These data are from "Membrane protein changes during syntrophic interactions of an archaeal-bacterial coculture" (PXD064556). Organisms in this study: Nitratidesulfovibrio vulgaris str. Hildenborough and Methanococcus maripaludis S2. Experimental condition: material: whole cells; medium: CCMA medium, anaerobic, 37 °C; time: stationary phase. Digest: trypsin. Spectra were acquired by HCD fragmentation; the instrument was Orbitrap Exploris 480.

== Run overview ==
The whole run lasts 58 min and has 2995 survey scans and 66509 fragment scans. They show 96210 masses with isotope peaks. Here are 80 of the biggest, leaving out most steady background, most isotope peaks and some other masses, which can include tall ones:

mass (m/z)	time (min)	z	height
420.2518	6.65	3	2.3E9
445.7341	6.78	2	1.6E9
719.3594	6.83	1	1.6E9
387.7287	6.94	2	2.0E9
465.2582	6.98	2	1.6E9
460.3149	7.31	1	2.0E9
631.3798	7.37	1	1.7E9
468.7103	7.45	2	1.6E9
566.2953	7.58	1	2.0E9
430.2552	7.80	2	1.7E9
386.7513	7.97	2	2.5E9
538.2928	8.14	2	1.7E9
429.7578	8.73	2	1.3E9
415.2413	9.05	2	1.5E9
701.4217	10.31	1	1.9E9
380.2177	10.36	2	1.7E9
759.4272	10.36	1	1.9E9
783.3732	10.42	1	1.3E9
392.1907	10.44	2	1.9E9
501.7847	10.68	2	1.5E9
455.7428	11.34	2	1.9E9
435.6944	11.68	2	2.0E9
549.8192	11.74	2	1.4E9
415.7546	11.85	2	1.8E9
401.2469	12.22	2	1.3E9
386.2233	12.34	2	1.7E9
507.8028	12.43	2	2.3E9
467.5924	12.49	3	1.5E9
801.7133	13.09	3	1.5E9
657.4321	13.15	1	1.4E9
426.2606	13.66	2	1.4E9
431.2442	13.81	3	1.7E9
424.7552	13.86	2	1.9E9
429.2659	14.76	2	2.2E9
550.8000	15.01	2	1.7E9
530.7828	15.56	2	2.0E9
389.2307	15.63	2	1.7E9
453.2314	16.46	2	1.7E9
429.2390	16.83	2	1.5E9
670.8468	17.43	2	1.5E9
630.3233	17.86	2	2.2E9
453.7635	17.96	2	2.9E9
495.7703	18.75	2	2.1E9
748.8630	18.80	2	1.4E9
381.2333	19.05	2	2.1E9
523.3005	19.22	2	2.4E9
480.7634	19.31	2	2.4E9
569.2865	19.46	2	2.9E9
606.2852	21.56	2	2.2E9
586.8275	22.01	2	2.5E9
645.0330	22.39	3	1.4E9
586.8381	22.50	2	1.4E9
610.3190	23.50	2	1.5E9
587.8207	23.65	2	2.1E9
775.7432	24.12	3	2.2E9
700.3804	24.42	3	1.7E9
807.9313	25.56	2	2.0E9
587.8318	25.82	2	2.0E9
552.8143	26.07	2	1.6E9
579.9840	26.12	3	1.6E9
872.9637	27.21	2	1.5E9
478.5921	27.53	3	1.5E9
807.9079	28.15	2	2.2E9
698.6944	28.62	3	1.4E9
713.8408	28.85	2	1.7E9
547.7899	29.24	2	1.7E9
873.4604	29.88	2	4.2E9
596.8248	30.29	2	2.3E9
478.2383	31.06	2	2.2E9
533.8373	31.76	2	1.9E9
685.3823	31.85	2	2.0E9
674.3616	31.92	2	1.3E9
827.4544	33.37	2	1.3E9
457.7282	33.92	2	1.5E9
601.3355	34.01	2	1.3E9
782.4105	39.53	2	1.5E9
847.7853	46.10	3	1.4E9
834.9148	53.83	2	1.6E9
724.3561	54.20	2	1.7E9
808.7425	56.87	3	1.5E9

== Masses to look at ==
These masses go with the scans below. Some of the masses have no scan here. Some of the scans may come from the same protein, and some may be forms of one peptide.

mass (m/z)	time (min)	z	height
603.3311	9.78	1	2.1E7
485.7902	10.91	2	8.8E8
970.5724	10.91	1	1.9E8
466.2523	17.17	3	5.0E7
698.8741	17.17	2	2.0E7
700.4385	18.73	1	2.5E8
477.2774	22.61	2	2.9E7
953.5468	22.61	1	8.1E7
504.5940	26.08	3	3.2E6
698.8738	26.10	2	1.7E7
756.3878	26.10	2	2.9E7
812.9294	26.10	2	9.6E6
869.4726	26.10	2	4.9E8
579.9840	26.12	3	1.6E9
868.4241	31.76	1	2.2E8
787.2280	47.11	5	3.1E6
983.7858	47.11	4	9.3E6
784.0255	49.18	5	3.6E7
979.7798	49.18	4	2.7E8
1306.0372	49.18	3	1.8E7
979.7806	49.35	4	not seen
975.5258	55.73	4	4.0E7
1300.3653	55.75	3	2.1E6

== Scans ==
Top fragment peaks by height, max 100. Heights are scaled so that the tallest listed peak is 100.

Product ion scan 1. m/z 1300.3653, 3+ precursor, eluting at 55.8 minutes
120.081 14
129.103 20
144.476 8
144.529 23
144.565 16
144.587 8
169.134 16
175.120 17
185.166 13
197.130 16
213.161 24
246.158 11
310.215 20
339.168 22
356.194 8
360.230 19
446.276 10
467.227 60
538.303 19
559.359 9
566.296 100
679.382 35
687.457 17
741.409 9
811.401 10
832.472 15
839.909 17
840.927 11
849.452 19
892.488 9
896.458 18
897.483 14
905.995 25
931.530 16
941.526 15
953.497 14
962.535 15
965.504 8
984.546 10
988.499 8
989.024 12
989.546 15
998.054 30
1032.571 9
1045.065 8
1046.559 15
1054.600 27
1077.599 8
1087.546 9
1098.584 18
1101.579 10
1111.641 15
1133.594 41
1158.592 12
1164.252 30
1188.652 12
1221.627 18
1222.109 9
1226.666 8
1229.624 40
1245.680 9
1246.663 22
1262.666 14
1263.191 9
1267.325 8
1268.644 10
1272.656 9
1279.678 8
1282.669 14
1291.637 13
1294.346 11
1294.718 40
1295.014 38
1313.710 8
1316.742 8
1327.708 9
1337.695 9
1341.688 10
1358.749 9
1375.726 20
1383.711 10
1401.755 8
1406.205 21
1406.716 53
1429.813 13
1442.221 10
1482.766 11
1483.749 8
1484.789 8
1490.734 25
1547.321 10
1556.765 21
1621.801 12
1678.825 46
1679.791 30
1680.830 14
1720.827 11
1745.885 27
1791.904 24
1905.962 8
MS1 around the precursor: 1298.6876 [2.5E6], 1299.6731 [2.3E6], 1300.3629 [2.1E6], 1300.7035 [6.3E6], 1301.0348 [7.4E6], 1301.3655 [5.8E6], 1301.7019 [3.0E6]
ID: [Gln->pyro-Glu]-QVQQVLQKYKDLQDIIAILGMDELSDEDKLTVAR
P(correct): 0.99
Protein: ATP synthase subunit beta (atpD, Q72E04, Nitratidesulfovibrio vulgaris)
Peaks accounted for: y1 at 175.12 | internal VL-CO at 185.17 | internal VL at 213.16 | y2 at 246.16 | b3 at 339.17 | internal VQQ at 356.19 | y4 at 446.28 | b4 at 467.23 | a5 at 538.30 | y5 at 559.36 | b5 at 566.30 | b6 at 679.38 | y6 at 687.46 | y14²⁺ at 811.40 | y15²⁺ at 839.91 | b14-NH3²⁺ at 840.93 | b14²⁺ at 849.45 | y16²⁺ at 896.46 | b15-NH3²⁺ at 897.48 | b15²⁺ at 906.00 | y8 at 931.53 | b16²⁺ at 962.54 | y18²⁺ at 988.50 | b17-NH3²⁺ at 989.55 | b17²⁺ at 998.05 | y19²⁺ at 1045.07 | y9 at 1046.56 | b18²⁺ at 1054.60 | b9 at 1098.58 | y20²⁺ at 1101.58 | y10 at 1133.59 | y11-NH3 at 1229.62 | y11 at 1246.66 | b22²⁺ at 1262.67 | y23²⁺ at 1279.68 | prec-H2O³⁺ at 1294.35 | y12 at 1375.73 | y26²⁺ at 1482.77 | b26²⁺ at 1484.79 | y13 at 1490.73 | y14 at 1621.80 | y15 at 1678.83 | y16 at 1791.90

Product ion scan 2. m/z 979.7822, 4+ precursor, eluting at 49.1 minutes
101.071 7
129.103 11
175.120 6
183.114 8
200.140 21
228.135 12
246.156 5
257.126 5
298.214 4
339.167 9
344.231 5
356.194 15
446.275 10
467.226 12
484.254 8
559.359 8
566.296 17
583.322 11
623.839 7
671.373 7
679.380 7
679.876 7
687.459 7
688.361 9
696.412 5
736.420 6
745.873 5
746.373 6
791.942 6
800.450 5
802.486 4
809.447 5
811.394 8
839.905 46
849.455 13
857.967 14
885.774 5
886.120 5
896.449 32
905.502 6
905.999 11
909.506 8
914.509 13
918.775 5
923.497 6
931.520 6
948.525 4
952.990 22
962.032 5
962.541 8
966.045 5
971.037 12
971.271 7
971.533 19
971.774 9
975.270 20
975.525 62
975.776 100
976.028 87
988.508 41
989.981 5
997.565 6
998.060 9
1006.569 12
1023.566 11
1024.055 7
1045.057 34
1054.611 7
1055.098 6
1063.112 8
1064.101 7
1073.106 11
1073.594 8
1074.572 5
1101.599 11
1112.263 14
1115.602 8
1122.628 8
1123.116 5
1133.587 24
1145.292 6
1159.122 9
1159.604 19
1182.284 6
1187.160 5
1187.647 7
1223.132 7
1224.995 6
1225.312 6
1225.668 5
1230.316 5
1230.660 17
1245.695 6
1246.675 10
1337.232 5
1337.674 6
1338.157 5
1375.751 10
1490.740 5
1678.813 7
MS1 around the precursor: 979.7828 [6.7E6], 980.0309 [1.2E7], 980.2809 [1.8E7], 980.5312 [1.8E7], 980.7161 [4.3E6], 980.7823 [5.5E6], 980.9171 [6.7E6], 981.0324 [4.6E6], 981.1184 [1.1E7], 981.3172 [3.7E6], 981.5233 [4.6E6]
Against scan 1, this peptide measures about 17.03 Da heavier. Shared peaks include that scan's y13, y14²⁺, y15, y15²⁺, y16²⁺, y18²⁺, y19²⁺ and y20²⁺. Moved by the same mass, divided by the ion's charge: scan 1's b3 to 356.19, b4 to 484.25, b5 to 583.32, b6 to 696.41, b14²⁺ to 857.97.
ID: QVQQVLQKYKDLQDIIAILGMDELSDEDKLTVAR
P(correct): 0.99
Protein: ATP synthase subunit beta (atpD, Q72E04, Nitratidesulfovibrio vulgaris)
Peaks accounted for: a1 at 101.07 | y1 at 175.12 | a2 at 200.14 | b2 at 228.14 | y2 at 246.16 | internal QQ at 257.13 | internal IIA at 298.21 | b3-NH3 at 339.17 | y6²⁺ at 344.23 | b3 at 356.19 | y4 at 446.28 | b4-NH3 at 467.23 | b4 at 484.25 | y5 at 559.36 | b5-NH3 at 566.30 | b5 at 583.32 | y11²⁺ at 623.84 | b17³⁺ at 671.37 | b6-NH3 at 679.38 | b11²⁺ at 679.88 | y6 at 687.46 | y12²⁺ at 688.36 | b6 at 696.41 | b12²⁺ at 736.42 | y13²⁺ at 745.87 | y13²⁺ isotope at 746.37 | b13-NH3²⁺ at 791.94 | b13²⁺ at 800.45 | y7 at 802.49 | b21³⁺ at 809.45 | y14²⁺ at 811.39 | y15²⁺ at 839.91 | b14-NH3²⁺ at 849.46 | b14²⁺ at 857.97 | y16²⁺ at 896.45 | b15-H2O²⁺ at 905.50 | b15-NH3²⁺ at 906.00 | b15²⁺ at 914.51 | y8 at 931.52 | y17²⁺ at 952.99 | b16-H2O²⁺ at 962.03 | b16-NH3²⁺ at 962.54 | b16²⁺ at 971.04 | b16²⁺ isotope at 971.53 | prec-H2O⁴⁺ at 975.27 | prec-NH3⁴⁺ at 975.53 | prec-NH3⁴⁺ isotope at 975.78 | prec-NH3⁴⁺ 2nd isotope at 976.03 | y18²⁺ at 988.51 | b17-H2O²⁺ at 997.57 | b17-NH3²⁺ at 998.06 | b17²⁺ at 1006.57 | y19²⁺ at 1045.06 | b18-NH3²⁺ at 1054.61 | b18²⁺ at 1063.11 | y20²⁺ at 1101.60 | y10 at 1133.59 | y21²⁺ at 1159.12 | y31³⁺ at 1187.65 | y22²⁺ at 1223.13 | y32³⁺ at 1230.32 | y32³⁺ isotope at 1230.66 | y11 at 1246.68 | y13 at 1490.74 | y15 at 1678.81

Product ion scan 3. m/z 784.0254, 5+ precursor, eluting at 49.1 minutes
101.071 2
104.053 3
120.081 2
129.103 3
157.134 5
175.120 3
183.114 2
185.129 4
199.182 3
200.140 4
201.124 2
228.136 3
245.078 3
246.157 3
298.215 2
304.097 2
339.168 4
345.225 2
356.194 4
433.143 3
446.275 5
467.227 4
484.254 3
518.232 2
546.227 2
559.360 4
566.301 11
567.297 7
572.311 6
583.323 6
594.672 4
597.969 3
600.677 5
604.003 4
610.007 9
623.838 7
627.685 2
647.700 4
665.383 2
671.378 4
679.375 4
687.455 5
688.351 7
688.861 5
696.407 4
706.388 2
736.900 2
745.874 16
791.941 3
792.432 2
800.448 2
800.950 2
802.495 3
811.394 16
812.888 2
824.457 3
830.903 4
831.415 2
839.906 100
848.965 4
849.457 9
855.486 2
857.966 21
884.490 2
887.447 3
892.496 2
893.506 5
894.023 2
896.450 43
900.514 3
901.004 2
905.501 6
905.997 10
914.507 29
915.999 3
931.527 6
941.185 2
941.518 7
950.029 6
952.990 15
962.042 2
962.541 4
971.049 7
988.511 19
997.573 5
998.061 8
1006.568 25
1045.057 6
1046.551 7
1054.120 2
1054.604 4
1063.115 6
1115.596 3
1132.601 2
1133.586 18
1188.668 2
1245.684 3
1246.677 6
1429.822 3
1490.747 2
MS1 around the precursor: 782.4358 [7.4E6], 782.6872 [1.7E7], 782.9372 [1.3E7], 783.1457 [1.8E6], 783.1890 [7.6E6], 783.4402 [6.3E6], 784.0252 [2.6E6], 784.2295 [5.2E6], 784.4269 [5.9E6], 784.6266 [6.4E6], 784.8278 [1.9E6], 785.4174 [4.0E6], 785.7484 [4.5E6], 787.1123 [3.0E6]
The same neutral mass as scan 2, at another charge and at about the same time. The peaks in common include scan 2's y13, y13²⁺, y14²⁺, y15²⁺, y16²⁺, y17²⁺, y18²⁺ and y19²⁺.
ID: QVQQVLQKYKDLQDIIAILGMDELSDEDKLTVAR
P(correct): 0.99
Protein: ATP synthase subunit beta (atpD, Q72E04, Nitratidesulfovibrio vulgaris)
Peaks accounted for: a1 at 101.07 | imm(M) at 104.05 | internal IA-CO at 157.13 | y1 at 175.12 | internal LS-H2O at 183.11 | internal IA at 185.13 | a2 at 200.14 | internal LS at 201.12 | b2 at 228.14 | internal DE at 245.08 | y2 at 246.16 | internal IIA at 298.22 | internal GMD at 304.10 | b3-NH3 at 339.17 | y3 at 345.23 | b3 at 356.19 | internal GMDE at 433.14 | y4 at 446.28 | b4-NH3 at 467.23 | b4 at 484.25 | y5 at 559.36 | b5-NH3 at 566.30 | y10²⁺ at 567.30 | b14³⁺ at 572.31 | b5 at 583.32 | y16³⁺ at 597.97 | b15³⁺ at 610.01 | y11²⁺ at 623.84 | b16³⁺ at 647.70 | b17³⁺ at 671.38 | b6-NH3 at 679.38 | y6 at 687.46 | b6 at 696.41 | y13²⁺ at 745.87 | b13-NH3²⁺ at 791.94 | b13²⁺ at 800.45 | b13²⁺ isotope at 800.95 | y14²⁺ at 811.39 | y15-H2O²⁺ at 830.90 | y15²⁺ at 839.91 | b14-H2O²⁺ at 848.97 | b14-NH3²⁺ at 849.46 | b14²⁺ at 857.97 | y16-H2O²⁺ at 887.45 | y16²⁺ at 896.45 | b15-H2O²⁺ at 905.50 | b15-NH3²⁺ at 906.00 | b15²⁺ at 914.51 | y8 at 931.53 | y17²⁺ at 952.99 | b16-H2O²⁺ at 962.04 | b16-NH3²⁺ at 962.54 | b16²⁺ at 971.05 | y18²⁺ at 988.51 | b17-NH3²⁺ at 998.06 | b17²⁺ at 1006.57 | y19²⁺ at 1045.06 | y9 at 1046.55 | b18-NH3²⁺ at 1054.60 | b18²⁺ at 1063.12 | y10 at 1133.59 | y11 at 1246.68 | y13 at 1490.75

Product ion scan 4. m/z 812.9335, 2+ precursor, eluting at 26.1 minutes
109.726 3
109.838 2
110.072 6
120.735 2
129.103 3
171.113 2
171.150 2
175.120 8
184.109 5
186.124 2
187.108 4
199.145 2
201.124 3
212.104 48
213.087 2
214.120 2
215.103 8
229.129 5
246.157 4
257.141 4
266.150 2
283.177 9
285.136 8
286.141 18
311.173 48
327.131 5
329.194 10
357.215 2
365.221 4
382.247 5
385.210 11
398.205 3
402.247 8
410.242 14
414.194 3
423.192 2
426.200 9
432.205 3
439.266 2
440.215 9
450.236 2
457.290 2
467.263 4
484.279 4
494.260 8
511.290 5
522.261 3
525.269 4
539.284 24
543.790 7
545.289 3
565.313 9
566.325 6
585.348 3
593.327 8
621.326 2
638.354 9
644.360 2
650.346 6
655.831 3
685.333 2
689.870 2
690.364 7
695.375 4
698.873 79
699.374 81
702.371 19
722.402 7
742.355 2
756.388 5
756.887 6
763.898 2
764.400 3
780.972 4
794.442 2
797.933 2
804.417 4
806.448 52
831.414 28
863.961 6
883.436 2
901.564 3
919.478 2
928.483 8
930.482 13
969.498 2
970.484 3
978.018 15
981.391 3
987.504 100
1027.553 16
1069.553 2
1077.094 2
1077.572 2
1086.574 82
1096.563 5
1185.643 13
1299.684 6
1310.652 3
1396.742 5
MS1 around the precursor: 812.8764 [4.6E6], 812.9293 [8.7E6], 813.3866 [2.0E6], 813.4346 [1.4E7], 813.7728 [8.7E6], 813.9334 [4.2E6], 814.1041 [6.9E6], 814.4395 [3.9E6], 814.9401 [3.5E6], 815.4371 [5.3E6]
ID: LDPNVVGVEHYGVAR
P(correct): 0.99
Protein: ATP synthase subunit beta (atpD, Q72E04, Nitratidesulfovibrio vulgaris)
Peaks accounted for: imm(H) at 110.07 | internal VA at 171.11 | internal VV-CO at 171.15 | y1 at 175.12 | internal PN-CO at 184.11 | internal NV-CO at 186.12 | internal VV at 199.15 | a2 at 201.12 | internal PN at 212.10 | internal DP at 213.09 | internal NV at 214.12 | y2-NH3 at 229.13 | y2 at 246.16 | internal GVE at 286.14 | internal PNV at 311.17 | internal DPN at 327.13 | internal VGVE at 385.21 | y4 at 402.25 | internal PNVV at 410.24 | b4-NH3 at 423.19 | internal DPNV at 426.20 | b4 at 440.22 | internal PNVVG at 467.26 | y9²⁺ at 494.26 | a5 at 511.29 | b5-NH3 at 522.26 | b5 at 539.28 | y10²⁺ at 543.79 | y5 at 565.31 | y11²⁺ at 593.33 | b6-NH3 at 621.33 | b6 at 638.35 | y12²⁺ at 650.35 | y13-H2O²⁺ at 689.87 | b7 at 695.38 | y13²⁺ at 698.87 | y13²⁺ isotope at 699.37 | y6 at 702.37 | y14²⁺ at 756.39 | y14²⁺ isotope at 756.89 | b8 at 794.44 | prec-NH3²⁺ at 804.42 | y7 at 831.41 | y8 at 930.48 | y9-H2O at 969.50 | y9-NH3 at 970.48 | y9 at 987.50 | y10-NH3 at 1069.55 | y10 at 1086.57 | y11 at 1185.64 | y12 at 1299.68 | y13 at 1396.74

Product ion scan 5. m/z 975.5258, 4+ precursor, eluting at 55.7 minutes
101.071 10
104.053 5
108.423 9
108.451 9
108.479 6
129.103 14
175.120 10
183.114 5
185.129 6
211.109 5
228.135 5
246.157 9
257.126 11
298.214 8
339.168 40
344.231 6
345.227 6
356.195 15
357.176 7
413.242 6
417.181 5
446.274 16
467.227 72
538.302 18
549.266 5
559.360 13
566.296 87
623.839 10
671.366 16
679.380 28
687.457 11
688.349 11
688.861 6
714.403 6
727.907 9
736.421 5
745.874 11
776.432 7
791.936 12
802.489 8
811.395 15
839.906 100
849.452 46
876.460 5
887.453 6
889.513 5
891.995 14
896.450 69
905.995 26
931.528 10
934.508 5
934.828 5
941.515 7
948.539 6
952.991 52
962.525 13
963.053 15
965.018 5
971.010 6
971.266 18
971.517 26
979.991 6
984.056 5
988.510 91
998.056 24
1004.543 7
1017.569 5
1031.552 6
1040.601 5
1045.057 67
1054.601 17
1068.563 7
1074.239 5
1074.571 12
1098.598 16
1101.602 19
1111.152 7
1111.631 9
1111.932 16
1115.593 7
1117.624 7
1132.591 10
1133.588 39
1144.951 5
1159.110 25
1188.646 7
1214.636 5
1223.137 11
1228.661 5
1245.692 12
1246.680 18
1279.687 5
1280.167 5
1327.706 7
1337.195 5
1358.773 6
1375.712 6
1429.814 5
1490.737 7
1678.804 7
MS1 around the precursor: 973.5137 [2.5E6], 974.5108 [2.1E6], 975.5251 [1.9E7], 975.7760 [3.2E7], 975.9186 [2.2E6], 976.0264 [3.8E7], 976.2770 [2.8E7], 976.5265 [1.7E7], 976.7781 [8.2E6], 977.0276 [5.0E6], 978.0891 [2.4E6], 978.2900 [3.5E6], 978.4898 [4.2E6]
Same neutral mass as scan 1, in a different charge state and at about the same time. Recurring here: scan 1's y14²⁺, y15, y15²⁺, y16²⁺, y18²⁺, y19²⁺, y20²⁺ and y23²⁺.
ID: [Gln->pyro-Glu]-QVQQVLQKYKDLQDIIAILGMDELSDEDKLTVAR
P(correct): 0.99
Protein: ATP synthase subunit beta (atpD, Q72E04, Nitratidesulfovibrio vulgaris)
Peaks accounted for: imm(Q) at 101.07 | imm(M) at 104.05 | y1 at 175.12 | a2 at 183.11 | internal IA at 185.13 | b2 at 211.11 | internal VQ at 228.14 | y2 at 246.16 | internal QQ at 257.13 | internal IIA at 298.21 | b3 at 339.17 | y6²⁺ at 344.23 | y3 at 345.23 | internal VQQ at 356.20 | internal DIIA at 413.24 | internal LGMD at 417.18 | y4 at 446.27 | b4 at 467.23 | a5 at 538.30 | b5-NH3 at 549.27 | y5 at 559.36 | b5 at 566.30 | y11²⁺ at 623.84 | b11²⁺ at 671.37 | b6 at 679.38 | y6 at 687.46 | b12²⁺ at 727.91 | y13²⁺ at 745.87 | b13²⁺ at 791.94 | y7 at 802.49 | y14²⁺ at 811.40 | y15²⁺ at 839.91 | b14²⁺ at 849.45 | y16²⁺ at 896.45 | b15²⁺ at 906.00 | y8 at 931.53 | y17²⁺ at 952.99 | prec-NH3⁴⁺ at 971.27 | prec-NH3⁴⁺ isotope at 971.52 | y18-NH3²⁺ at 979.99 | y18²⁺ at 988.51 | b17²⁺ at 998.06 | y27³⁺ at 1031.55 | y19²⁺ at 1045.06 | b18²⁺ at 1054.60 | y28³⁺ at 1074.24 | y28³⁺ isotope at 1074.57 | b9 at 1098.60 | y20²⁺ at 1101.60 | y29³⁺ at 1111.93 | y10 at 1133.59 | y30³⁺ at 1144.95 | y21²⁺ at 1159.11 | y22-NH3²⁺ at 1214.64 | y22²⁺ at 1223.14 | y11-H2O at 1228.66 | y11 at 1246.68 | y23²⁺ at 1279.69 | y24²⁺ at 1337.20 | y12 at 1375.71 | y13 at 1490.74 | y15 at 1678.80

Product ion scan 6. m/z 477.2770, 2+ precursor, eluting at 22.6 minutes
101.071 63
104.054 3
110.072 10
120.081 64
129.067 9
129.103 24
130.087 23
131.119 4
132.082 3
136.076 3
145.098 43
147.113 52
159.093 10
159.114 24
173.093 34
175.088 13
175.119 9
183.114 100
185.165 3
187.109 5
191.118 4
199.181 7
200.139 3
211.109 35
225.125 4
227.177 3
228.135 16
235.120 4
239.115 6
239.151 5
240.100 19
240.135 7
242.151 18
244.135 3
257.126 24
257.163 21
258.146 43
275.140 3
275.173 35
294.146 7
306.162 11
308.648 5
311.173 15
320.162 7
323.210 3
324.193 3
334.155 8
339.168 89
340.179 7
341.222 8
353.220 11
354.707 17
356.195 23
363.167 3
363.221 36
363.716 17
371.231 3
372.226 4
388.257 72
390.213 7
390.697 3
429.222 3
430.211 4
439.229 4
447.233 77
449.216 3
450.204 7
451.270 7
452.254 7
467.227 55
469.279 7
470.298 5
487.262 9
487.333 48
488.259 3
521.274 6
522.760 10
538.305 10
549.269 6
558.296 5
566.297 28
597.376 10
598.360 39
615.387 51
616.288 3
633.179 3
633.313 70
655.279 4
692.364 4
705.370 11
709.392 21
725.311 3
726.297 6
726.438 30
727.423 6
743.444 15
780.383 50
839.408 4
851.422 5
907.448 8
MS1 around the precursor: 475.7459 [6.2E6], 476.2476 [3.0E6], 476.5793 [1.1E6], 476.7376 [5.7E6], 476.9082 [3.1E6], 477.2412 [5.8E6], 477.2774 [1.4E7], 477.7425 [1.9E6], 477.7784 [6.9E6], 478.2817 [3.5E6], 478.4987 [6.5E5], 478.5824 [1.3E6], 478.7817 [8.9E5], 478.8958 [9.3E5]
Compared with scan 1, the neutral mass is about 2945.53 Da lighter. Recurring here: that scan's b3, b4 and b5.
ID: [Gln->pyro-Glu]-QVQQVLQK
P(correct): 0.99
Protein: ATP synthase subunit beta (atpD, Q72E04, Nitratidesulfovibrio vulgaris)
Peaks accounted for: imm(Q) at 101.07 | y1-H2O at 129.10 | y1-NH3 at 130.09 | y1 at 147.11 | a2 at 183.11 | internal VQ-CO at 200.14 | b2 at 211.11 | internal VQ at 228.14 | internal LQ at 242.15 | internal QQ at 257.13 | y2-H2O at 257.16 | y2-NH3 at 258.15 | y2 at 275.17 | a3 at 311.17 | b3 at 339.17 | internal QVL at 341.22 | internal VQQ at 356.20 | y6-NH3²⁺ at 363.72 | y3-NH3 at 371.23 | y6²⁺ at 372.23 | y3 at 388.26 | a4 at 439.23 | b4-H2O at 449.22 | b4-NH3 at 450.20 | b4 at 467.23 | internal QQVL at 469.28 | y4-NH3 at 470.30 | b5-NH3 at 549.27 | b5 at 566.30 | y5-NH3 at 598.36 | y5 at 615.39 | y6 at 743.44
Likely also present: TAFWGTNR (2+), giving b2 at 173.09 | y1 at 175.12 | b3 at 320.16 | y3 at 390.21 | y4 at 447.23 | y5 at 633.31 | y6 at 780.38 | y7 at 851.42

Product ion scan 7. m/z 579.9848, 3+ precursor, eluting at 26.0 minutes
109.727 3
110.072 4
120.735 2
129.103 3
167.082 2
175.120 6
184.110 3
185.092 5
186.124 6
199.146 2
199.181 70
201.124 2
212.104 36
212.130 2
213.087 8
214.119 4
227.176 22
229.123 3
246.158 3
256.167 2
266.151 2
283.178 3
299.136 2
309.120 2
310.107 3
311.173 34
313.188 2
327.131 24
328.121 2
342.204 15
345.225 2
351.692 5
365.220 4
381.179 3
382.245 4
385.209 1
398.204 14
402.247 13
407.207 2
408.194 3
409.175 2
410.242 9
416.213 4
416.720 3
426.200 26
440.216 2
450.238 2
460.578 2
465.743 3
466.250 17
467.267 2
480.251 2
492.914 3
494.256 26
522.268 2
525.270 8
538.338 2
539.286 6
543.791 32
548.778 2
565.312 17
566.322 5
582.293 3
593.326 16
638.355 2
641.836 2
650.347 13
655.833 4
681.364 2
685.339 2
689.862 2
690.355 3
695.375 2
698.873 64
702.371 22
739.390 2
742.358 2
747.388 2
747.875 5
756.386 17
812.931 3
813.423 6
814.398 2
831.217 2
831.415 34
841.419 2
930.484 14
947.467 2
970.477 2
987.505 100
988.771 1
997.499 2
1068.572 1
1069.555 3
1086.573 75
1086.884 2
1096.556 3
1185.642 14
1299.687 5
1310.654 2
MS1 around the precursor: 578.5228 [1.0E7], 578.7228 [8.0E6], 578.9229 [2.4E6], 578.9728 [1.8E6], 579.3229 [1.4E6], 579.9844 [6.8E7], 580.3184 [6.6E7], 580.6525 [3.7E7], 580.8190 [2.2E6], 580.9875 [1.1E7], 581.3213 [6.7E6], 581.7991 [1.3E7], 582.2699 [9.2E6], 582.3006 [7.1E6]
Compared with scan 4, the neutral mass is about 113.08 Da heavier. The two peak together, so the shorter may have broken off the longer in the ion source. The peaks in common include that scan's y10, y10²⁺, y11, y11²⁺, y12, y12²⁺, y13²⁺ and y14²⁺.
ID: ILDPNVVGVEHYGVAR
P(correct): 0.99
Protein: ATP synthase subunit beta (atpD, Q72E04, Nitratidesulfovibrio vulgaris)
Peaks accounted for: imm(H) at 110.07 | y1 at 175.12 | internal PN-CO at 184.11 | internal DP-CO at 185.09 | internal NV-CO at 186.12 | internal VV at 199.15 | a2 at 199.18 | internal PN at 212.10 | internal DP at 213.09 | internal NV at 214.12 | b2 at 227.18 | y2 at 246.16 | internal VVG at 256.17 | internal PNV at 311.17 | internal NVV at 313.19 | internal DPN at 327.13 | b3 at 342.20 | y3 at 345.23 | y6²⁺ at 351.69 | internal VGVE at 385.21 | y4 at 402.25 | y7-H2O²⁺ at 407.21 | internal PNVV at 410.24 | y7²⁺ at 416.21 | internal DPNV at 426.20 | internal LDPN at 440.22 | y8²⁺ at 465.74 | y13³⁺ at 466.25 | internal PNVVG at 467.27 | y9²⁺ at 494.26 | y10²⁺ at 543.79 | y5 at 565.31 | y11²⁺ at 593.33 | y12-NH3²⁺ at 641.84 | y12²⁺ at 650.35 | y6-NH3 at 685.34 | y13-H2O²⁺ at 689.86 | y13-NH3²⁺ at 690.36 | y13²⁺ at 698.87 | y6 at 702.37 | y14-H2O²⁺ at 747.39 | y14-NH3²⁺ at 747.88 | y14²⁺ at 756.39 | y15²⁺ at 812.93 | y7 at 831.42 | y8 at 930.48 | y9-NH3 at 970.48 | y9 at 987.51 | y10-H2O at 1068.57 | y10-NH3 at 1069.56 | y10 at 1086.57 | y11 at 1185.64 | y12 at 1299.69

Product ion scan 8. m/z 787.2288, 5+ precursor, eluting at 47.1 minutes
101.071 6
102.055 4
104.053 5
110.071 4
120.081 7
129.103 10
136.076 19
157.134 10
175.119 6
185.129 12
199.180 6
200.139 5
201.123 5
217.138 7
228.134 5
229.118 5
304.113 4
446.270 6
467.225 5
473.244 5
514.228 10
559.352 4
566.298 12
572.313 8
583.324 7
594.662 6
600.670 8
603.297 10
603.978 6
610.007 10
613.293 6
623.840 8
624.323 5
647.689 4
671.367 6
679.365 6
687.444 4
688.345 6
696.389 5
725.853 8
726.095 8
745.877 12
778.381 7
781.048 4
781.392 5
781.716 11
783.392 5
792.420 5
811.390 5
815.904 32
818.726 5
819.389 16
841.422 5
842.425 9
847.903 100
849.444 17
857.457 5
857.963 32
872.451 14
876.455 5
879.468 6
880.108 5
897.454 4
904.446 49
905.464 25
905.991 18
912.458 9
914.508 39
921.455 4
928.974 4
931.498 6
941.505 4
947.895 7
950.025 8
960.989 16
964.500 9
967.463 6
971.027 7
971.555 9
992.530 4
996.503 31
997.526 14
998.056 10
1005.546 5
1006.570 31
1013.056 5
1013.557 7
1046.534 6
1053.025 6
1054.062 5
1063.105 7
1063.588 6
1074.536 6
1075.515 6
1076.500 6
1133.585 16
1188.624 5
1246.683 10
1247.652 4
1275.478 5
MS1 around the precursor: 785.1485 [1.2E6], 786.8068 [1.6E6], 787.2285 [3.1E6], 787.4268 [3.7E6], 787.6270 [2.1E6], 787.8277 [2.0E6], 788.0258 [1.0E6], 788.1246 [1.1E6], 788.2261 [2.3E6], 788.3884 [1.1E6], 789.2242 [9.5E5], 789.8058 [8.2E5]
Relative to scan 2, this peptide measures about 16.01 Da heavier. The peaks in common include scan 2's y4, y5, y6, y10, y11, y11²⁺, y12²⁺ and y13²⁺. Shifted by that mass, divided by the ion's charge: scan 2's y14²⁺ to 819.39, y15²⁺ to 847.90, y16²⁺ to 904.45, y17²⁺ to 960.99, y18²⁺ to 996.50.
ID: QVQQVLQKYKDLQDIIAILGM[Oxidation]DELSDEDKLTVAR
P(correct): 0.99
Protein: ATP synthase subunit beta (atpD, Q72E04, Nitratidesulfovibrio vulgaris)
Peaks accounted for: a1 at 101.07 | imm(E) at 102.06 | imm(M) at 104.05 | imm(Y) at 136.08 | internal IA-CO at 157.13 | y1 at 175.12 | internal IA at 185.13 | a2 at 200.14 | internal LS at 201.12 | b2 at 228.13 | internal DL at 229.12 | y4 at 446.27 | b4-NH3 at 467.23 | y5 at 559.35 | b5-NH3 at 566.30 | b14³⁺ at 572.31 | b5 at 583.32 | y16³⁺ at 603.30 | b15³⁺ at 610.01 | y11²⁺ at 623.84 | b16³⁺ at 647.69 | b17³⁺ at 671.37 | b6-NH3 at 679.37 | y6 at 687.44 | y12²⁺ at 688.35 | y13²⁺ at 745.88 | y15-CH4SO²⁺ at 815.90 | y14²⁺ at 819.39 | y15²⁺ at 847.90 | b14-NH3²⁺ at 849.44 | b14²⁺ at 857.96 | y16²⁺ at 904.45 | b15-NH3²⁺ at 905.99 | b15²⁺ at 914.51 | y17²⁺ at 960.99 | y18-CH4SO²⁺ at 964.50 | b16²⁺ at 971.03 | y18²⁺ at 996.50 | b17-NH3²⁺ at 998.06 | b17²⁺ at 1006.57 | y9 at 1046.53 | y19²⁺ at 1053.03 | b18²⁺ at 1063.11 | y10 at 1133.59 | y11 at 1246.68

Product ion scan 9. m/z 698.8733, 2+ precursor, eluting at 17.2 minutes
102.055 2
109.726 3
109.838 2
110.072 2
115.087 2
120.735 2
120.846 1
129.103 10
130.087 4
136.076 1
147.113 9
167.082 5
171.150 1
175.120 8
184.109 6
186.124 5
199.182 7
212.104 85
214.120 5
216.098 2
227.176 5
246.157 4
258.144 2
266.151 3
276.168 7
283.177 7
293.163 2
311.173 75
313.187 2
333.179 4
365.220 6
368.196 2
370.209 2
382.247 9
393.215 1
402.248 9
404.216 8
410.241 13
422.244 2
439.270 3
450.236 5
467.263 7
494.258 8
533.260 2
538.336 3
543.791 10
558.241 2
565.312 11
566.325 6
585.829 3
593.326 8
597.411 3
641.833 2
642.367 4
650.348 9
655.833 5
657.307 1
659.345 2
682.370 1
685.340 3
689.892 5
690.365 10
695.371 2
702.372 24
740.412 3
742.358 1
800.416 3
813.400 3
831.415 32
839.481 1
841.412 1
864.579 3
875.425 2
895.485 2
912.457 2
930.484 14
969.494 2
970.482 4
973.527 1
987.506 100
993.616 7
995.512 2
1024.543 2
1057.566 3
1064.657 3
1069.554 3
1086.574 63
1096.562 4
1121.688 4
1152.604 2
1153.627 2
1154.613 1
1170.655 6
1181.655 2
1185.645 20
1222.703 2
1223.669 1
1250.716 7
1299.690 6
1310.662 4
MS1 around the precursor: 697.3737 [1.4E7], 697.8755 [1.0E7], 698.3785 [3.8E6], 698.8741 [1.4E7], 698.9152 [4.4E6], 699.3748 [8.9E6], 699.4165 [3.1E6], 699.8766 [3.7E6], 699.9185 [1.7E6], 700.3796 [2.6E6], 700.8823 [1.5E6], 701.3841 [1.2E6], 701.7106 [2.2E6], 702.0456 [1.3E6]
Relative to scan 4, this peptide measures about 228.12 Da lighter. Recurring here: scan 4's y9, y9²⁺, y10, y10²⁺, y11, y11²⁺, y12 and y12²⁺. Moved by the same mass: scan 4's b6 to 410.24 (b4 here), b7 to 467.26 (b5 here).
ID: PNVVGVEHYGVAR
P(correct): 0.99
Protein: ATP synthase subunit beta (atpD, Q72E04, Nitratidesulfovibrio vulgaris)
Peaks accounted for: imm(E) at 102.06 | imm(H) at 110.07 | imm(Y) at 136.08 | y1 at 175.12 | a2 at 184.11 | internal NV-CO at 186.12 | b2 at 212.10 | internal NV at 214.12 | y2 at 246.16 | a3 at 283.18 | b3-H2O at 293.16 | b3 at 311.17 | internal NVV at 313.19 | internal NVVG at 370.21 | a4 at 382.25 | b4-NH3 at 393.22 | y4 at 402.25 | b4 at 410.24 | a5 at 439.27 | b5-NH3 at 450.24 | b5 at 467.26 | y9²⁺ at 494.26 | y10²⁺ at 543.79 | y5 at 565.31 | y11²⁺ at 593.33 | y12-NH3²⁺ at 641.83 | y12²⁺ at 650.35 | y6-NH3 at 685.34 | prec-NH3²⁺ at 690.37 | b7 at 695.37 | y6 at 702.37 | y7-H2O at 813.40 | y7 at 831.42 | y8 at 930.48 | y9-H2O at 969.49 | y9-NH3 at 970.48 | y9 at 987.51 | y10-NH3 at 1069.55 | y10 at 1086.57 | y11 at 1185.65 | y12 at 1299.69

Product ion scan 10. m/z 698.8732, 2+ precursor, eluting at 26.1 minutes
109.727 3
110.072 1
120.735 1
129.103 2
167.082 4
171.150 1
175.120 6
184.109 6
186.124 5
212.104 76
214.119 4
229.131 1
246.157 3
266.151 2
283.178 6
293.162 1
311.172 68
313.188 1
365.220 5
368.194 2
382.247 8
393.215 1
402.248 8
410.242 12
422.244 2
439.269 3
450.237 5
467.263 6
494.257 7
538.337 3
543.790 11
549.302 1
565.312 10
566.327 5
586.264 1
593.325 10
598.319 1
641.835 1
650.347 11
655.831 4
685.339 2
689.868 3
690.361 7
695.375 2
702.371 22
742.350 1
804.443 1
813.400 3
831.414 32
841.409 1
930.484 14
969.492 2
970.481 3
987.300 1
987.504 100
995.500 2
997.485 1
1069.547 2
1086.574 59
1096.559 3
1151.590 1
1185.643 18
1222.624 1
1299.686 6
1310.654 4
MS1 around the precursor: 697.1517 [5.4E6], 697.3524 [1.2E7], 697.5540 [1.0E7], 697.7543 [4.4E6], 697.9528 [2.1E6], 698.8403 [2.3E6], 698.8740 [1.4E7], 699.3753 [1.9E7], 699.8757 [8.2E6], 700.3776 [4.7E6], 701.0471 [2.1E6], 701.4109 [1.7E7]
Same precursor as scan 9, but 9 min later. The peaks in common include that scan's y9, y9²⁺, y10, y10²⁺, y11, y11²⁺, y12 and y12²⁺.
ID: PNVVGVEHYGVAR
P(correct): 0.99
Protein: ATP synthase subunit beta (atpD, Q72E04, Nitratidesulfovibrio vulgaris)
Peaks accounted for: imm(H) at 110.07 | y1 at 175.12 | a2 at 184.11 | internal NV-CO at 186.12 | b2 at 212.10 | internal NV at 214.12 | y2-NH3 at 229.13 | y2 at 246.16 | a3 at 283.18 | b3-H2O at 293.16 | b3 at 311.17 | internal NVV at 313.19 | a4 at 382.25 | b4-NH3 at 393.22 | y4 at 402.25 | b4 at 410.24 | a5 at 439.27 | b5-NH3 at 450.24 | b5 at 467.26 | y9²⁺ at 494.26 | a6 at 538.34 | y10²⁺ at 543.79 | b6-NH3 at 549.30 | y5 at 565.31 | b6 at 566.33 | y11²⁺ at 593.33 | y12-NH3²⁺ at 641.84 | y12²⁺ at 650.35 | y6-NH3 at 685.34 | prec-H2O²⁺ at 689.87 | prec-NH3²⁺ at 690.36 | b7 at 695.38 | y6 at 702.37 | y7-H2O at 813.40 | y7 at 831.41 | y8 at 930.48 | y9-H2O at 969.49 | y9-NH3 at 970.48 | y9 at 987.50 | b9 at 995.50 | y10-NH3 at 1069.55 | y10 at 1086.57 | b11 at 1151.59 | y11 at 1185.64 | b12 at 1222.62 | y12 at 1299.69

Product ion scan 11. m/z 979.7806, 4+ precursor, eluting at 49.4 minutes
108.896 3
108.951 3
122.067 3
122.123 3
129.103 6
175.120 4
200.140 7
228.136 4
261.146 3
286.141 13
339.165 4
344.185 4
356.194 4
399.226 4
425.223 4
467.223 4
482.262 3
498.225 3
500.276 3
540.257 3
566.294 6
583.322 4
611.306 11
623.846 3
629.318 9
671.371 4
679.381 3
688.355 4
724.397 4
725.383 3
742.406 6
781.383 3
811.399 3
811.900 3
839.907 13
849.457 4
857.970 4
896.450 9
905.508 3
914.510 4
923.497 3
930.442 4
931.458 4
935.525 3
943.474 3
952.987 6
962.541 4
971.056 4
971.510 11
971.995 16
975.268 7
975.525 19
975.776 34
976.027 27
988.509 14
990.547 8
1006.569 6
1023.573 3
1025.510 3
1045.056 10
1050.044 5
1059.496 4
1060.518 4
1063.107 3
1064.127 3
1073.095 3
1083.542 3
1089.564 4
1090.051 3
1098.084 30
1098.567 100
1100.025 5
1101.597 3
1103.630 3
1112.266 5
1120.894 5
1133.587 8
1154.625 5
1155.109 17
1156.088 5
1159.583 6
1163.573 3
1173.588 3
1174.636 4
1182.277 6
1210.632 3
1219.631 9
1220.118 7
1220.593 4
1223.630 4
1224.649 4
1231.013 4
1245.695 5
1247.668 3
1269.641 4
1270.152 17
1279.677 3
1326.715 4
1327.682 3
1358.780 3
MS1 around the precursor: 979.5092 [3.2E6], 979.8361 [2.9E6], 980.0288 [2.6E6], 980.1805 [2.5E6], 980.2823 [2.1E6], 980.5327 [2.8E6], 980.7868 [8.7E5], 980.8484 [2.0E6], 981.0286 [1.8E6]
Same neutral mass as scan 3, at another charge and at about the same time. Shared peaks include that scan's y10, y11²⁺, y14²⁺, y15²⁺, y16²⁺, y17²⁺, y18²⁺ and y19²⁺.
ID: QVQQVLQKYKDLQDIIAILGMDELSDEDKLTVAR
P(correct): 0.90
Protein: ATP synthase subunit beta (atpD, Q72E04, Nitratidesulfovibrio vulgaris)
Peaks accounted for: y1 at 175.12 | a2 at 200.14 | b2 at 228.14 | b3-NH3 at 339.17 | b3 at 356.19 | b4-NH3 at 467.22 | b5-NH3 at 566.29 | b5 at 583.32 | y11²⁺ at 623.85 | b17³⁺ at 671.37 | b6-NH3 at 679.38 | y12²⁺ at 688.36 | y14²⁺ at 811.40 | y14²⁺ isotope at 811.90 | y15²⁺ at 839.91 | b14-NH3²⁺ at 849.46 | b14²⁺ at 857.97 | y16²⁺ at 896.45 | b15-H2O²⁺ at 905.51 | b15²⁺ at 914.51 | b8-NH3 at 935.53 | y17²⁺ at 952.99 | b16-NH3²⁺ at 962.54 | b16²⁺ at 971.06 | prec-H2O⁴⁺ at 975.27 | prec-NH3⁴⁺ at 975.53 | prec-NH3⁴⁺ isotope at 975.78 | prec-NH3⁴⁺ 2nd isotope at 976.03 | y18²⁺ at 988.51 | b17²⁺ at 1006.57 | y19²⁺ at 1045.06 | b18²⁺ at 1063.11 | y20²⁺ at 1101.60 | y10 at 1133.59 | y23²⁺ at 1279.68 | b23-H2O²⁺ at 1326.72
Likely also present: ADVLTELPGVGPSTADKLIEGGYLDFMK (3+), giving b3 at 286.14 | b4 at 399.23 | y3 at 425.22 | b5 at 500.28 | b6 at 629.32 | b7 at 742.41 | y8 at 930.44

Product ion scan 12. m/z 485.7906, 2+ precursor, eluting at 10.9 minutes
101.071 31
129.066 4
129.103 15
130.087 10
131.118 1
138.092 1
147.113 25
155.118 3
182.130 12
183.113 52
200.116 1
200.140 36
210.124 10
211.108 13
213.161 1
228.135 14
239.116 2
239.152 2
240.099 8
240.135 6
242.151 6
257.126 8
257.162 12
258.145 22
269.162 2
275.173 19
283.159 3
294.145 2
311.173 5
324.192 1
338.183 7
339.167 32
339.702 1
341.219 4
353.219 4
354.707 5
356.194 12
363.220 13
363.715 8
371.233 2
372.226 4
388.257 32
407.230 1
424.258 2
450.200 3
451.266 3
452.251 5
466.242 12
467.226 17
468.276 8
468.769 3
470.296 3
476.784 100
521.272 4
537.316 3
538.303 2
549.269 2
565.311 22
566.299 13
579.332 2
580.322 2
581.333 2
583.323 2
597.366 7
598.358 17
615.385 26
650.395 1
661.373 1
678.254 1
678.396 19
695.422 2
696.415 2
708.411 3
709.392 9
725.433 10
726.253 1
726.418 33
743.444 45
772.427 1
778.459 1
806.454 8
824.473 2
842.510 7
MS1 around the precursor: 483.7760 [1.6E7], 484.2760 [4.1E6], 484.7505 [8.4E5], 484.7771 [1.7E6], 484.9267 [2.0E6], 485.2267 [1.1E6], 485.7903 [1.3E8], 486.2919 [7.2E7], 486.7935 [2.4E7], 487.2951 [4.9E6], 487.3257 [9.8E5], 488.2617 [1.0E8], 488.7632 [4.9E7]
Relative to scan 6, the neutral mass is about 17.03 Da heavier. The peaks in common include that scan's y1, y2, y3, y5, y6 and y6²⁺. Moved by the same mass: that scan's b2 to 228.14, b3 to 356.19, b5 to 583.32.
ID: QVQQVLQK
P(correct): 0.99
Protein: ATP synthase subunit beta (atpD, Q72E04, Nitratidesulfovibrio vulgaris)
Peaks accounted for: a1 at 101.07 | y1-H2O at 129.10 | y1-NH3 at 130.09 | y1 at 147.11 | a2 at 200.14 | b2-H2O at 210.12 | b2-NH3 at 211.11 | internal VL at 213.16 | b2 at 228.14 | internal LQ at 242.15 | internal QQ at 257.13 | y2-H2O at 257.16 | y2-NH3 at 258.15 | y2 at 275.17 | b3-H2O at 338.18 | b3-NH3 at 339.17 | internal QVL at 341.22 | b3 at 356.19 | y6-NH3²⁺ at 363.72 | y3-NH3 at 371.23 | y6²⁺ at 372.23 | y3 at 388.26 | b4-H2O at 466.24 | b4-NH3 at 467.23 | y4-NH3 at 470.30 | prec-H2O²⁺ at 476.78 | b5-H2O at 565.31 | b5-NH3 at 566.30 | b5 at 583.32 | y5-NH3 at 598.36 | y5 at 615.39 | b6-H2O at 678.40 | y6-NH3 at 726.42 | y6 at 743.44 | b7-H2O at 806.45 | b7 at 824.47 | y7 at 842.51

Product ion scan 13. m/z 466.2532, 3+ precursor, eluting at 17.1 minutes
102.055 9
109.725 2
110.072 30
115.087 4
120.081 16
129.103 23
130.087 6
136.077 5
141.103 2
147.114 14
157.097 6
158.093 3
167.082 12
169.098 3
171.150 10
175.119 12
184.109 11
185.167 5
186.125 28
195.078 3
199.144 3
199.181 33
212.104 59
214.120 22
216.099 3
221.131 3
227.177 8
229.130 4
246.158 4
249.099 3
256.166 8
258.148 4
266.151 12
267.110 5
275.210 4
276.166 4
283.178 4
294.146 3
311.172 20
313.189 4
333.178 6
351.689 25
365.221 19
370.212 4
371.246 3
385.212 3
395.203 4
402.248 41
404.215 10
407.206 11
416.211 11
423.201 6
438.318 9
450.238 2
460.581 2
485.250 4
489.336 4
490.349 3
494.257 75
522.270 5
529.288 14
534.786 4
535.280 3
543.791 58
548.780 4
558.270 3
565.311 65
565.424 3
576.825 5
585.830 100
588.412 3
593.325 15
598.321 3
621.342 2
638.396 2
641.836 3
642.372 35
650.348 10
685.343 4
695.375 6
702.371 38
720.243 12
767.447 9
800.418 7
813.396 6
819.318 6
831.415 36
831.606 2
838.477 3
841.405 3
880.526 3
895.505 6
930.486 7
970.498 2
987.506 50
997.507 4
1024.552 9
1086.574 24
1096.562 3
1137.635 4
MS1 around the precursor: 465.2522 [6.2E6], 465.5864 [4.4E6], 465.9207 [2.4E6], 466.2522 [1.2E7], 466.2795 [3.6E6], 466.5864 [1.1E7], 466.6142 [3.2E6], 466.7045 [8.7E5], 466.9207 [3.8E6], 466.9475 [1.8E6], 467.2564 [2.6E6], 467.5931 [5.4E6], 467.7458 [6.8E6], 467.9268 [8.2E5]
Same neutral mass as scan 9, in a different charge state and at about the same time. Shared peaks include scan 9's y7, y8, y9, y9²⁺, y10, y10²⁺, y11²⁺ and y12²⁺.
ID: PNVVGVEHYGVAR
P(correct): 0.99
Protein: ATP synthase subunit beta (atpD, Q72E04, Nitratidesulfovibrio vulgaris)
Peaks accounted for: imm(E) at 102.06 | imm(H) at 110.07 | internal VG-CO at 129.10 | imm(Y) at 136.08 | internal VG at 157.10 | y1-NH3 at 158.09 | internal VV-CO at 171.15 | y1 at 175.12 | a2 at 184.11 | internal NV-CO at 186.13 | b2-NH3 at 195.08 | internal VV at 199.14 | b2 at 212.10 | internal NV at 214.12 | y2-NH3 at 229.13 | y2 at 246.16 | internal EH-H2O at 249.10 | internal VVG at 256.17 | internal EH at 267.11 | a3 at 283.18 | b3-NH3 at 294.15 | b3 at 311.17 | internal NVV at 313.19 | y6²⁺ at 351.69 | internal NVVG at 370.21 | internal VGVE at 385.21 | y4 at 402.25 | y7-H2O²⁺ at 407.21 | y7²⁺ at 416.21 | internal GVEH at 423.20 | b5-NH3 at 450.24 | prec-NH3³⁺ at 460.58 | y9-H2O²⁺ at 485.25 | y9²⁺ at 494.26 | y10-H2O²⁺ at 534.79 | y10-NH3²⁺ at 535.28 | y10²⁺ at 543.79 | y5 at 565.31 | y11²⁺ at 593.33 | y12-NH3²⁺ at 641.84 | y12²⁺ at 650.35 | y6-NH3 at 685.34 | b7 at 695.38 | y6 at 702.37 | y7 at 831.42 | y8 at 930.49 | y9 at 987.51 | y10 at 1086.57

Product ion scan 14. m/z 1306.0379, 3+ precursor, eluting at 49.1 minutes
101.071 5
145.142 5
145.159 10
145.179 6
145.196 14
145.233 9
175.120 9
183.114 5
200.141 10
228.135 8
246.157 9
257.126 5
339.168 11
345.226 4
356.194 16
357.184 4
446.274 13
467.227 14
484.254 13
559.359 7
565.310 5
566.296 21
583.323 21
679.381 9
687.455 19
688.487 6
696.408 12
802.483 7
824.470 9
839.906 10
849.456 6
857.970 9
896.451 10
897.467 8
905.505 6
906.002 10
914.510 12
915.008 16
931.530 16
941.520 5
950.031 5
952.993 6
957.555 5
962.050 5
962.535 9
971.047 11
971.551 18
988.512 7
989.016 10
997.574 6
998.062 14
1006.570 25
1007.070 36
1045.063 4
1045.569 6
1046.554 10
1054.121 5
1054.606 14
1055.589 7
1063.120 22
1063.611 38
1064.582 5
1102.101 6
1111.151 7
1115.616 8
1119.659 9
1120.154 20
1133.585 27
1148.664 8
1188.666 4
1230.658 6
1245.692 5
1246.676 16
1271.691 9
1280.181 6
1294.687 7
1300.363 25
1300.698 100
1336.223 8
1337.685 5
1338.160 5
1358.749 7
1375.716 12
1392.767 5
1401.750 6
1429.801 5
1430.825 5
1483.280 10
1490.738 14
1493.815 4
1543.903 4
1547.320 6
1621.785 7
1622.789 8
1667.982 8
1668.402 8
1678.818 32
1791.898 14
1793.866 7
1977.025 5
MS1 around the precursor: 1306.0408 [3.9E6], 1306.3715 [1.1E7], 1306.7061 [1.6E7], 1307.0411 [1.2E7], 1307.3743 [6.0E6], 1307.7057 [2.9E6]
Same neutral mass as scan 3, in a different charge state and at about the same time. Shared peaks include scan 3's y10, y11, y13, y15²⁺, y16²⁺, y17²⁺, y18²⁺ and y19²⁺.
ID: QVQQVLQKYKDLQDIIAILGMDELSDEDKLTVAR
P(correct): 0.99
Protein: ATP synthase subunit beta (atpD, Q72E04, Nitratidesulfovibrio vulgaris)
Peaks accounted for: a1 at 101.07 | y1 at 175.12 | a2 at 200.14 | b2 at 228.14 | y2 at 246.16 | internal QQ at 257.13 | b3-NH3 at 339.17 | y3 at 345.23 | b3 at 356.19 | y4 at 446.27 | b4-NH3 at 467.23 | b4 at 484.25 | y5 at 559.36 | b5-H2O at 565.31 | b5-NH3 at 566.30 | b5 at 583.32 | b6-NH3 at 679.38 | y6 at 687.46 | b6 at 696.41 | y7 at 802.48 | b7 at 824.47 | y15²⁺ at 839.91 | b14-NH3²⁺ at 849.46 | b14²⁺ at 857.97 | y16²⁺ at 896.45 | b15-H2O²⁺ at 905.51 | b15-NH3²⁺ at 906.00 | b15²⁺ at 914.51 | b15²⁺ isotope at 915.01 | y8 at 931.53 | y17²⁺ at 952.99 | b16-H2O²⁺ at 962.05 | b16-NH3²⁺ at 962.54 | b16²⁺ at 971.05 | b16²⁺ isotope at 971.55 | y18²⁺ at 988.51 | y18²⁺ isotope at 989.02 | b17-H2O²⁺ at 997.57 | b17-NH3²⁺ at 998.06 | b17²⁺ at 1006.57 | b17²⁺ isotope at 1007.07 | y19²⁺ at 1045.06 | y19²⁺ isotope at 1045.57 | y9 at 1046.55 | b18-NH3²⁺ at 1054.61 | b18²⁺ at 1063.12 | b19-NH3²⁺ at 1111.15 | b9 at 1115.62 | b19²⁺ at 1119.66 | b19²⁺ isotope at 1120.15 | y10 at 1133.59 | y11 at 1246.68 | prec-NH3³⁺ at 1300.36 | prec-NH3³⁺ isotope at 1300.70 | b11 at 1358.75 | y12 at 1375.72 | y13 at 1490.74 | y14 at 1621.79 | y14 isotope at 1622.79 | y15 at 1678.82 | y16 at 1791.90

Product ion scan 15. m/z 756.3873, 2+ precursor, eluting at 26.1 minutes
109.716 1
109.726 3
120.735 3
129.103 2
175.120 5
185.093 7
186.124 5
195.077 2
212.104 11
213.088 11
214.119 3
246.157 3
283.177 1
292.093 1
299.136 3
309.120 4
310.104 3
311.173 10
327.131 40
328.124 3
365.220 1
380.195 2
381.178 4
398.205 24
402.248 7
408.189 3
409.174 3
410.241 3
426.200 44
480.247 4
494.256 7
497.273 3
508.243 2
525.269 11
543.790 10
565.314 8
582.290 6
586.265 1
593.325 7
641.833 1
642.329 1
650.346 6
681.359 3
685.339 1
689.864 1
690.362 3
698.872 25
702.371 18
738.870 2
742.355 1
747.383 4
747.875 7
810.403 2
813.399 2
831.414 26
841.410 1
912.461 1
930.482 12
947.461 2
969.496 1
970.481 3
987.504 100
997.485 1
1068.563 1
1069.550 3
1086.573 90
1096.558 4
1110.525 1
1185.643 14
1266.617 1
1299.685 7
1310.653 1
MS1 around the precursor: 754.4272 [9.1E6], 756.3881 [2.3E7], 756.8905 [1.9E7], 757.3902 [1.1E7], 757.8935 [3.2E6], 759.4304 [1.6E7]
Against scan 4, this peptide measures about 113.09 Da lighter. The two peak together, so the shorter may have broken off the longer in the ion source. Recurring here: scan 4's y9²⁺, y10, y10²⁺, y11, y11²⁺, y12, y12²⁺ and y13²⁺. Shifted by that mass: that scan's b4 to 327.13 (b3 here), b5 to 426.20 (b4 here), b6 to 525.27 (b5 here), b7 to 582.29 (b6 here), b8 to 681.36 (b7 here).
ID: DPNVVGVEHYGVAR
P(correct): 0.99
Protein: ATP synthase subunit beta (atpD, Q72E04, Nitratidesulfovibrio vulgaris)
Peaks accounted for: y1 at 175.12 | a2 at 185.09 | internal NV-CO at 186.12 | b2-H2O at 195.08 | internal PN at 212.10 | b2 at 213.09 | internal NV at 214.12 | y2 at 246.16 | a3 at 299.14 | b3-H2O at 309.12 | b3-NH3 at 310.10 | internal PNV at 311.17 | b3 at 327.13 | a4 at 398.21 | y4 at 402.25 | b4-H2O at 408.19 | b4-NH3 at 409.17 | internal PNVV at 410.24 | b4 at 426.20 | y9²⁺ at 494.26 | a5 at 497.27 | b5-NH3 at 508.24 | b5 at 525.27 | y10²⁺ at 543.79 | y5 at 565.31 | b6 at 582.29 | y11²⁺ at 593.33 | y12-NH3²⁺ at 641.83 | y12²⁺ at 650.35 | b7 at 681.36 | y6-NH3 at 685.34 | y13-H2O²⁺ at 689.86 | y13-NH3²⁺ at 690.36 | y13²⁺ at 698.87 | y6 at 702.37 | prec-H2O²⁺ at 747.38 | prec-NH3²⁺ at 747.88 | b8 at 810.40 | y7-H2O at 813.40 | y7 at 831.41 | y8 at 930.48 | b9 at 947.46 | y9-H2O at 969.50 | y9-NH3 at 970.48 | y9 at 987.50 | y10-H2O at 1068.56 | y10-NH3 at 1069.55 | y10 at 1086.57 | b10 at 1110.53 | y11 at 1185.64 | b12 at 1266.62 | y12 at 1299.69

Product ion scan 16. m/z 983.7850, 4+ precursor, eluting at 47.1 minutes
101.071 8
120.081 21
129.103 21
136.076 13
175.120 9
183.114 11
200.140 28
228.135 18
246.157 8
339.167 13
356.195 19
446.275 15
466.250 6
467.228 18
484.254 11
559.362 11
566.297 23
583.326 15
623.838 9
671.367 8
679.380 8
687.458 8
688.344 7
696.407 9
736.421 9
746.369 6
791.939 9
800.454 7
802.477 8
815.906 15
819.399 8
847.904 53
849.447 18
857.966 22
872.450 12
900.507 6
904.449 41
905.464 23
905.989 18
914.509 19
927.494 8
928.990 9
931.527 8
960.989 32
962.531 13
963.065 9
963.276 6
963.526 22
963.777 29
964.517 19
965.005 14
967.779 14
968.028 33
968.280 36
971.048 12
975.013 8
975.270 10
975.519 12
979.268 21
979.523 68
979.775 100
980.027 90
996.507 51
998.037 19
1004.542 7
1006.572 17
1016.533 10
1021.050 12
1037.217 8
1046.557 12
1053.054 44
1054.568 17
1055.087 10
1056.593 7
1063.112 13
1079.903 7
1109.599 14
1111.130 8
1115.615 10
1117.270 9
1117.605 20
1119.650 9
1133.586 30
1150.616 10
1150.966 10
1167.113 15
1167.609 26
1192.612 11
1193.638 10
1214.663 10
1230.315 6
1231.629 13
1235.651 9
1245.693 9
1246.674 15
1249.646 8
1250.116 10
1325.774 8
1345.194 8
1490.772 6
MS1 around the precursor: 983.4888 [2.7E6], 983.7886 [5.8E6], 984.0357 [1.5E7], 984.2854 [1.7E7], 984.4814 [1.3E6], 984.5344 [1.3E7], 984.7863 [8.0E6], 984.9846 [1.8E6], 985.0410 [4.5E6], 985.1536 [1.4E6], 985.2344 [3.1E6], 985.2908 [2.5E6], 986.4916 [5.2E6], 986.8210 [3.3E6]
Same neutral mass as scan 8, in a different charge state and at about the same time. Shared peaks include that scan's y10, y11, y11²⁺, y14²⁺, y15²⁺, y16²⁺, y17²⁺ and y18²⁺.
ID: QVQQVLQKYKDLQDIIAILGM[Oxidation]DELSDEDKLTVAR
P(correct): 0.90
Protein: ATP synthase subunit beta (atpD, Q72E04, Nitratidesulfovibrio vulgaris)
Peaks accounted for: a1 at 101.07 | imm(Y) at 136.08 | y1 at 175.12 | a2 at 200.14 | b2 at 228.14 | y2 at 246.16 | b3-NH3 at 339.17 | b3 at 356.20 | y4 at 446.28 | b4-H2O at 466.25 | b4-NH3 at 467.23 | b4 at 484.25 | y5 at 559.36 | b5-NH3 at 566.30 | b5 at 583.33 | y11²⁺ at 623.84 | b11-NH3²⁺ at 671.37 | b6-NH3 at 679.38 | y6 at 687.46 | b6 at 696.41 | b12²⁺ at 736.42 | b13-NH3²⁺ at 791.94 | b13²⁺ at 800.45 | y7 at 802.48 | y15-CH4SO²⁺ at 815.91 | y14²⁺ at 819.40 | y15²⁺ at 847.90 | b14-NH3²⁺ at 849.45 | b14²⁺ at 857.97 | y16-CH4SO²⁺ at 872.45 | y16²⁺ at 904.45 | b15-NH3²⁺ at 905.99 | b15²⁺ at 914.51 | y17-CH4SO²⁺ at 928.99 | y8 at 931.53 | y17²⁺ at 960.99 | b16-NH3²⁺ at 962.53 | prec-CH4SO⁴⁺ at 967.78 | prec-CH4SO⁴⁺ isotope at 968.03 | prec-CH4SO⁴⁺ 2nd isotope at 968.28 | b16²⁺ at 971.05 | prec-H2O⁴⁺ at 979.27 | prec-NH3⁴⁺ at 979.52 | prec-NH3⁴⁺ isotope at 979.78 | prec-NH3⁴⁺ 2nd isotope at 980.03 | y18²⁺ at 996.51 | b17²⁺ at 1006.57 | y19-CH4SO²⁺ at 1021.05 | y9 at 1046.56 | y19²⁺ at 1053.05 | b18²⁺ at 1063.11 | y20²⁺ at 1109.60 | b19-NH3²⁺ at 1111.13 | b9 at 1115.62 | y29³⁺ at 1117.27 | y29³⁺ isotope at 1117.61 | b19²⁺ at 1119.65 | y10 at 1133.59 | y21²⁺ at 1167.11 | y21²⁺ isotope at 1167.61 | y32³⁺ at 1235.65 | y11 at 1246.67 | y24²⁺ at 1345.19 | y26²⁺ at 1490.77

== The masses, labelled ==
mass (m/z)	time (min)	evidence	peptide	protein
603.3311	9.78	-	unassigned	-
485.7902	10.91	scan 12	QVQQVLQK	atpD
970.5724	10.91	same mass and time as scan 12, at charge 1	QVQQVLQK	atpD
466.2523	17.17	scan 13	PNVVGVEHYGVAR	atpD
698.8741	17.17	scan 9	PNVVGVEHYGVAR	atpD
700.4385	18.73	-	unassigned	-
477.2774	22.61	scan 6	[Gln->pyro-Glu]-QVQQVLQK	atpD
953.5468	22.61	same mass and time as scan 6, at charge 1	[Gln->pyro-Glu]-QVQQVLQK	atpD
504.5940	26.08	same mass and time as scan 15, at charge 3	DPNVVGVEHYGVAR	atpD
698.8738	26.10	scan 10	PNVVGVEHYGVAR	atpD
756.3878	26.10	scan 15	DPNVVGVEHYGVAR	atpD
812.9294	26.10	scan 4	LDPNVVGVEHYGVAR	atpD
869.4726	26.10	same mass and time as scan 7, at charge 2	ILDPNVVGVEHYGVAR	atpD
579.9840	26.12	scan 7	ILDPNVVGVEHYGVAR	atpD
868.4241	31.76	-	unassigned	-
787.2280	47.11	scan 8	QVQQVLQKYKDLQDIIAILGM[Oxidation]DELSDEDKLTVAR	atpD
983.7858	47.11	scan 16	QVQQVLQKYKDLQDIIAILGM[Oxidation]DELSDEDKLTVAR	atpD
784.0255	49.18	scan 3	QVQQVLQKYKDLQDIIAILGMDELSDEDKLTVAR	atpD
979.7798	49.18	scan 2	QVQQVLQKYKDLQDIIAILGMDELSDEDKLTVAR	atpD
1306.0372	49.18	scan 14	QVQQVLQKYKDLQDIIAILGMDELSDEDKLTVAR	atpD
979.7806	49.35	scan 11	QVQQVLQKYKDLQDIIAILGMDELSDEDKLTVAR	atpD
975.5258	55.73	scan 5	[Gln->pyro-Glu]-QVQQVLQKYKDLQDIIAILGMDELSDEDKLTVAR	atpD
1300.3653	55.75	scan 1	[Gln->pyro-Glu]-QVQQVLQKYKDLQDIIAILGMDELSDEDKLTVAR	atpD

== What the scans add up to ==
- Scans 1, 2, 3, 4, 5, 6, 7, 8, 9, 10, 11, 12, 13, 14, 15 and 16: 6 peptides of ATP synthase subunit beta (atpD, Q72E04, Nitratidesulfovibrio vulgaris). These scans cover residues 351-400 of its 470 residues.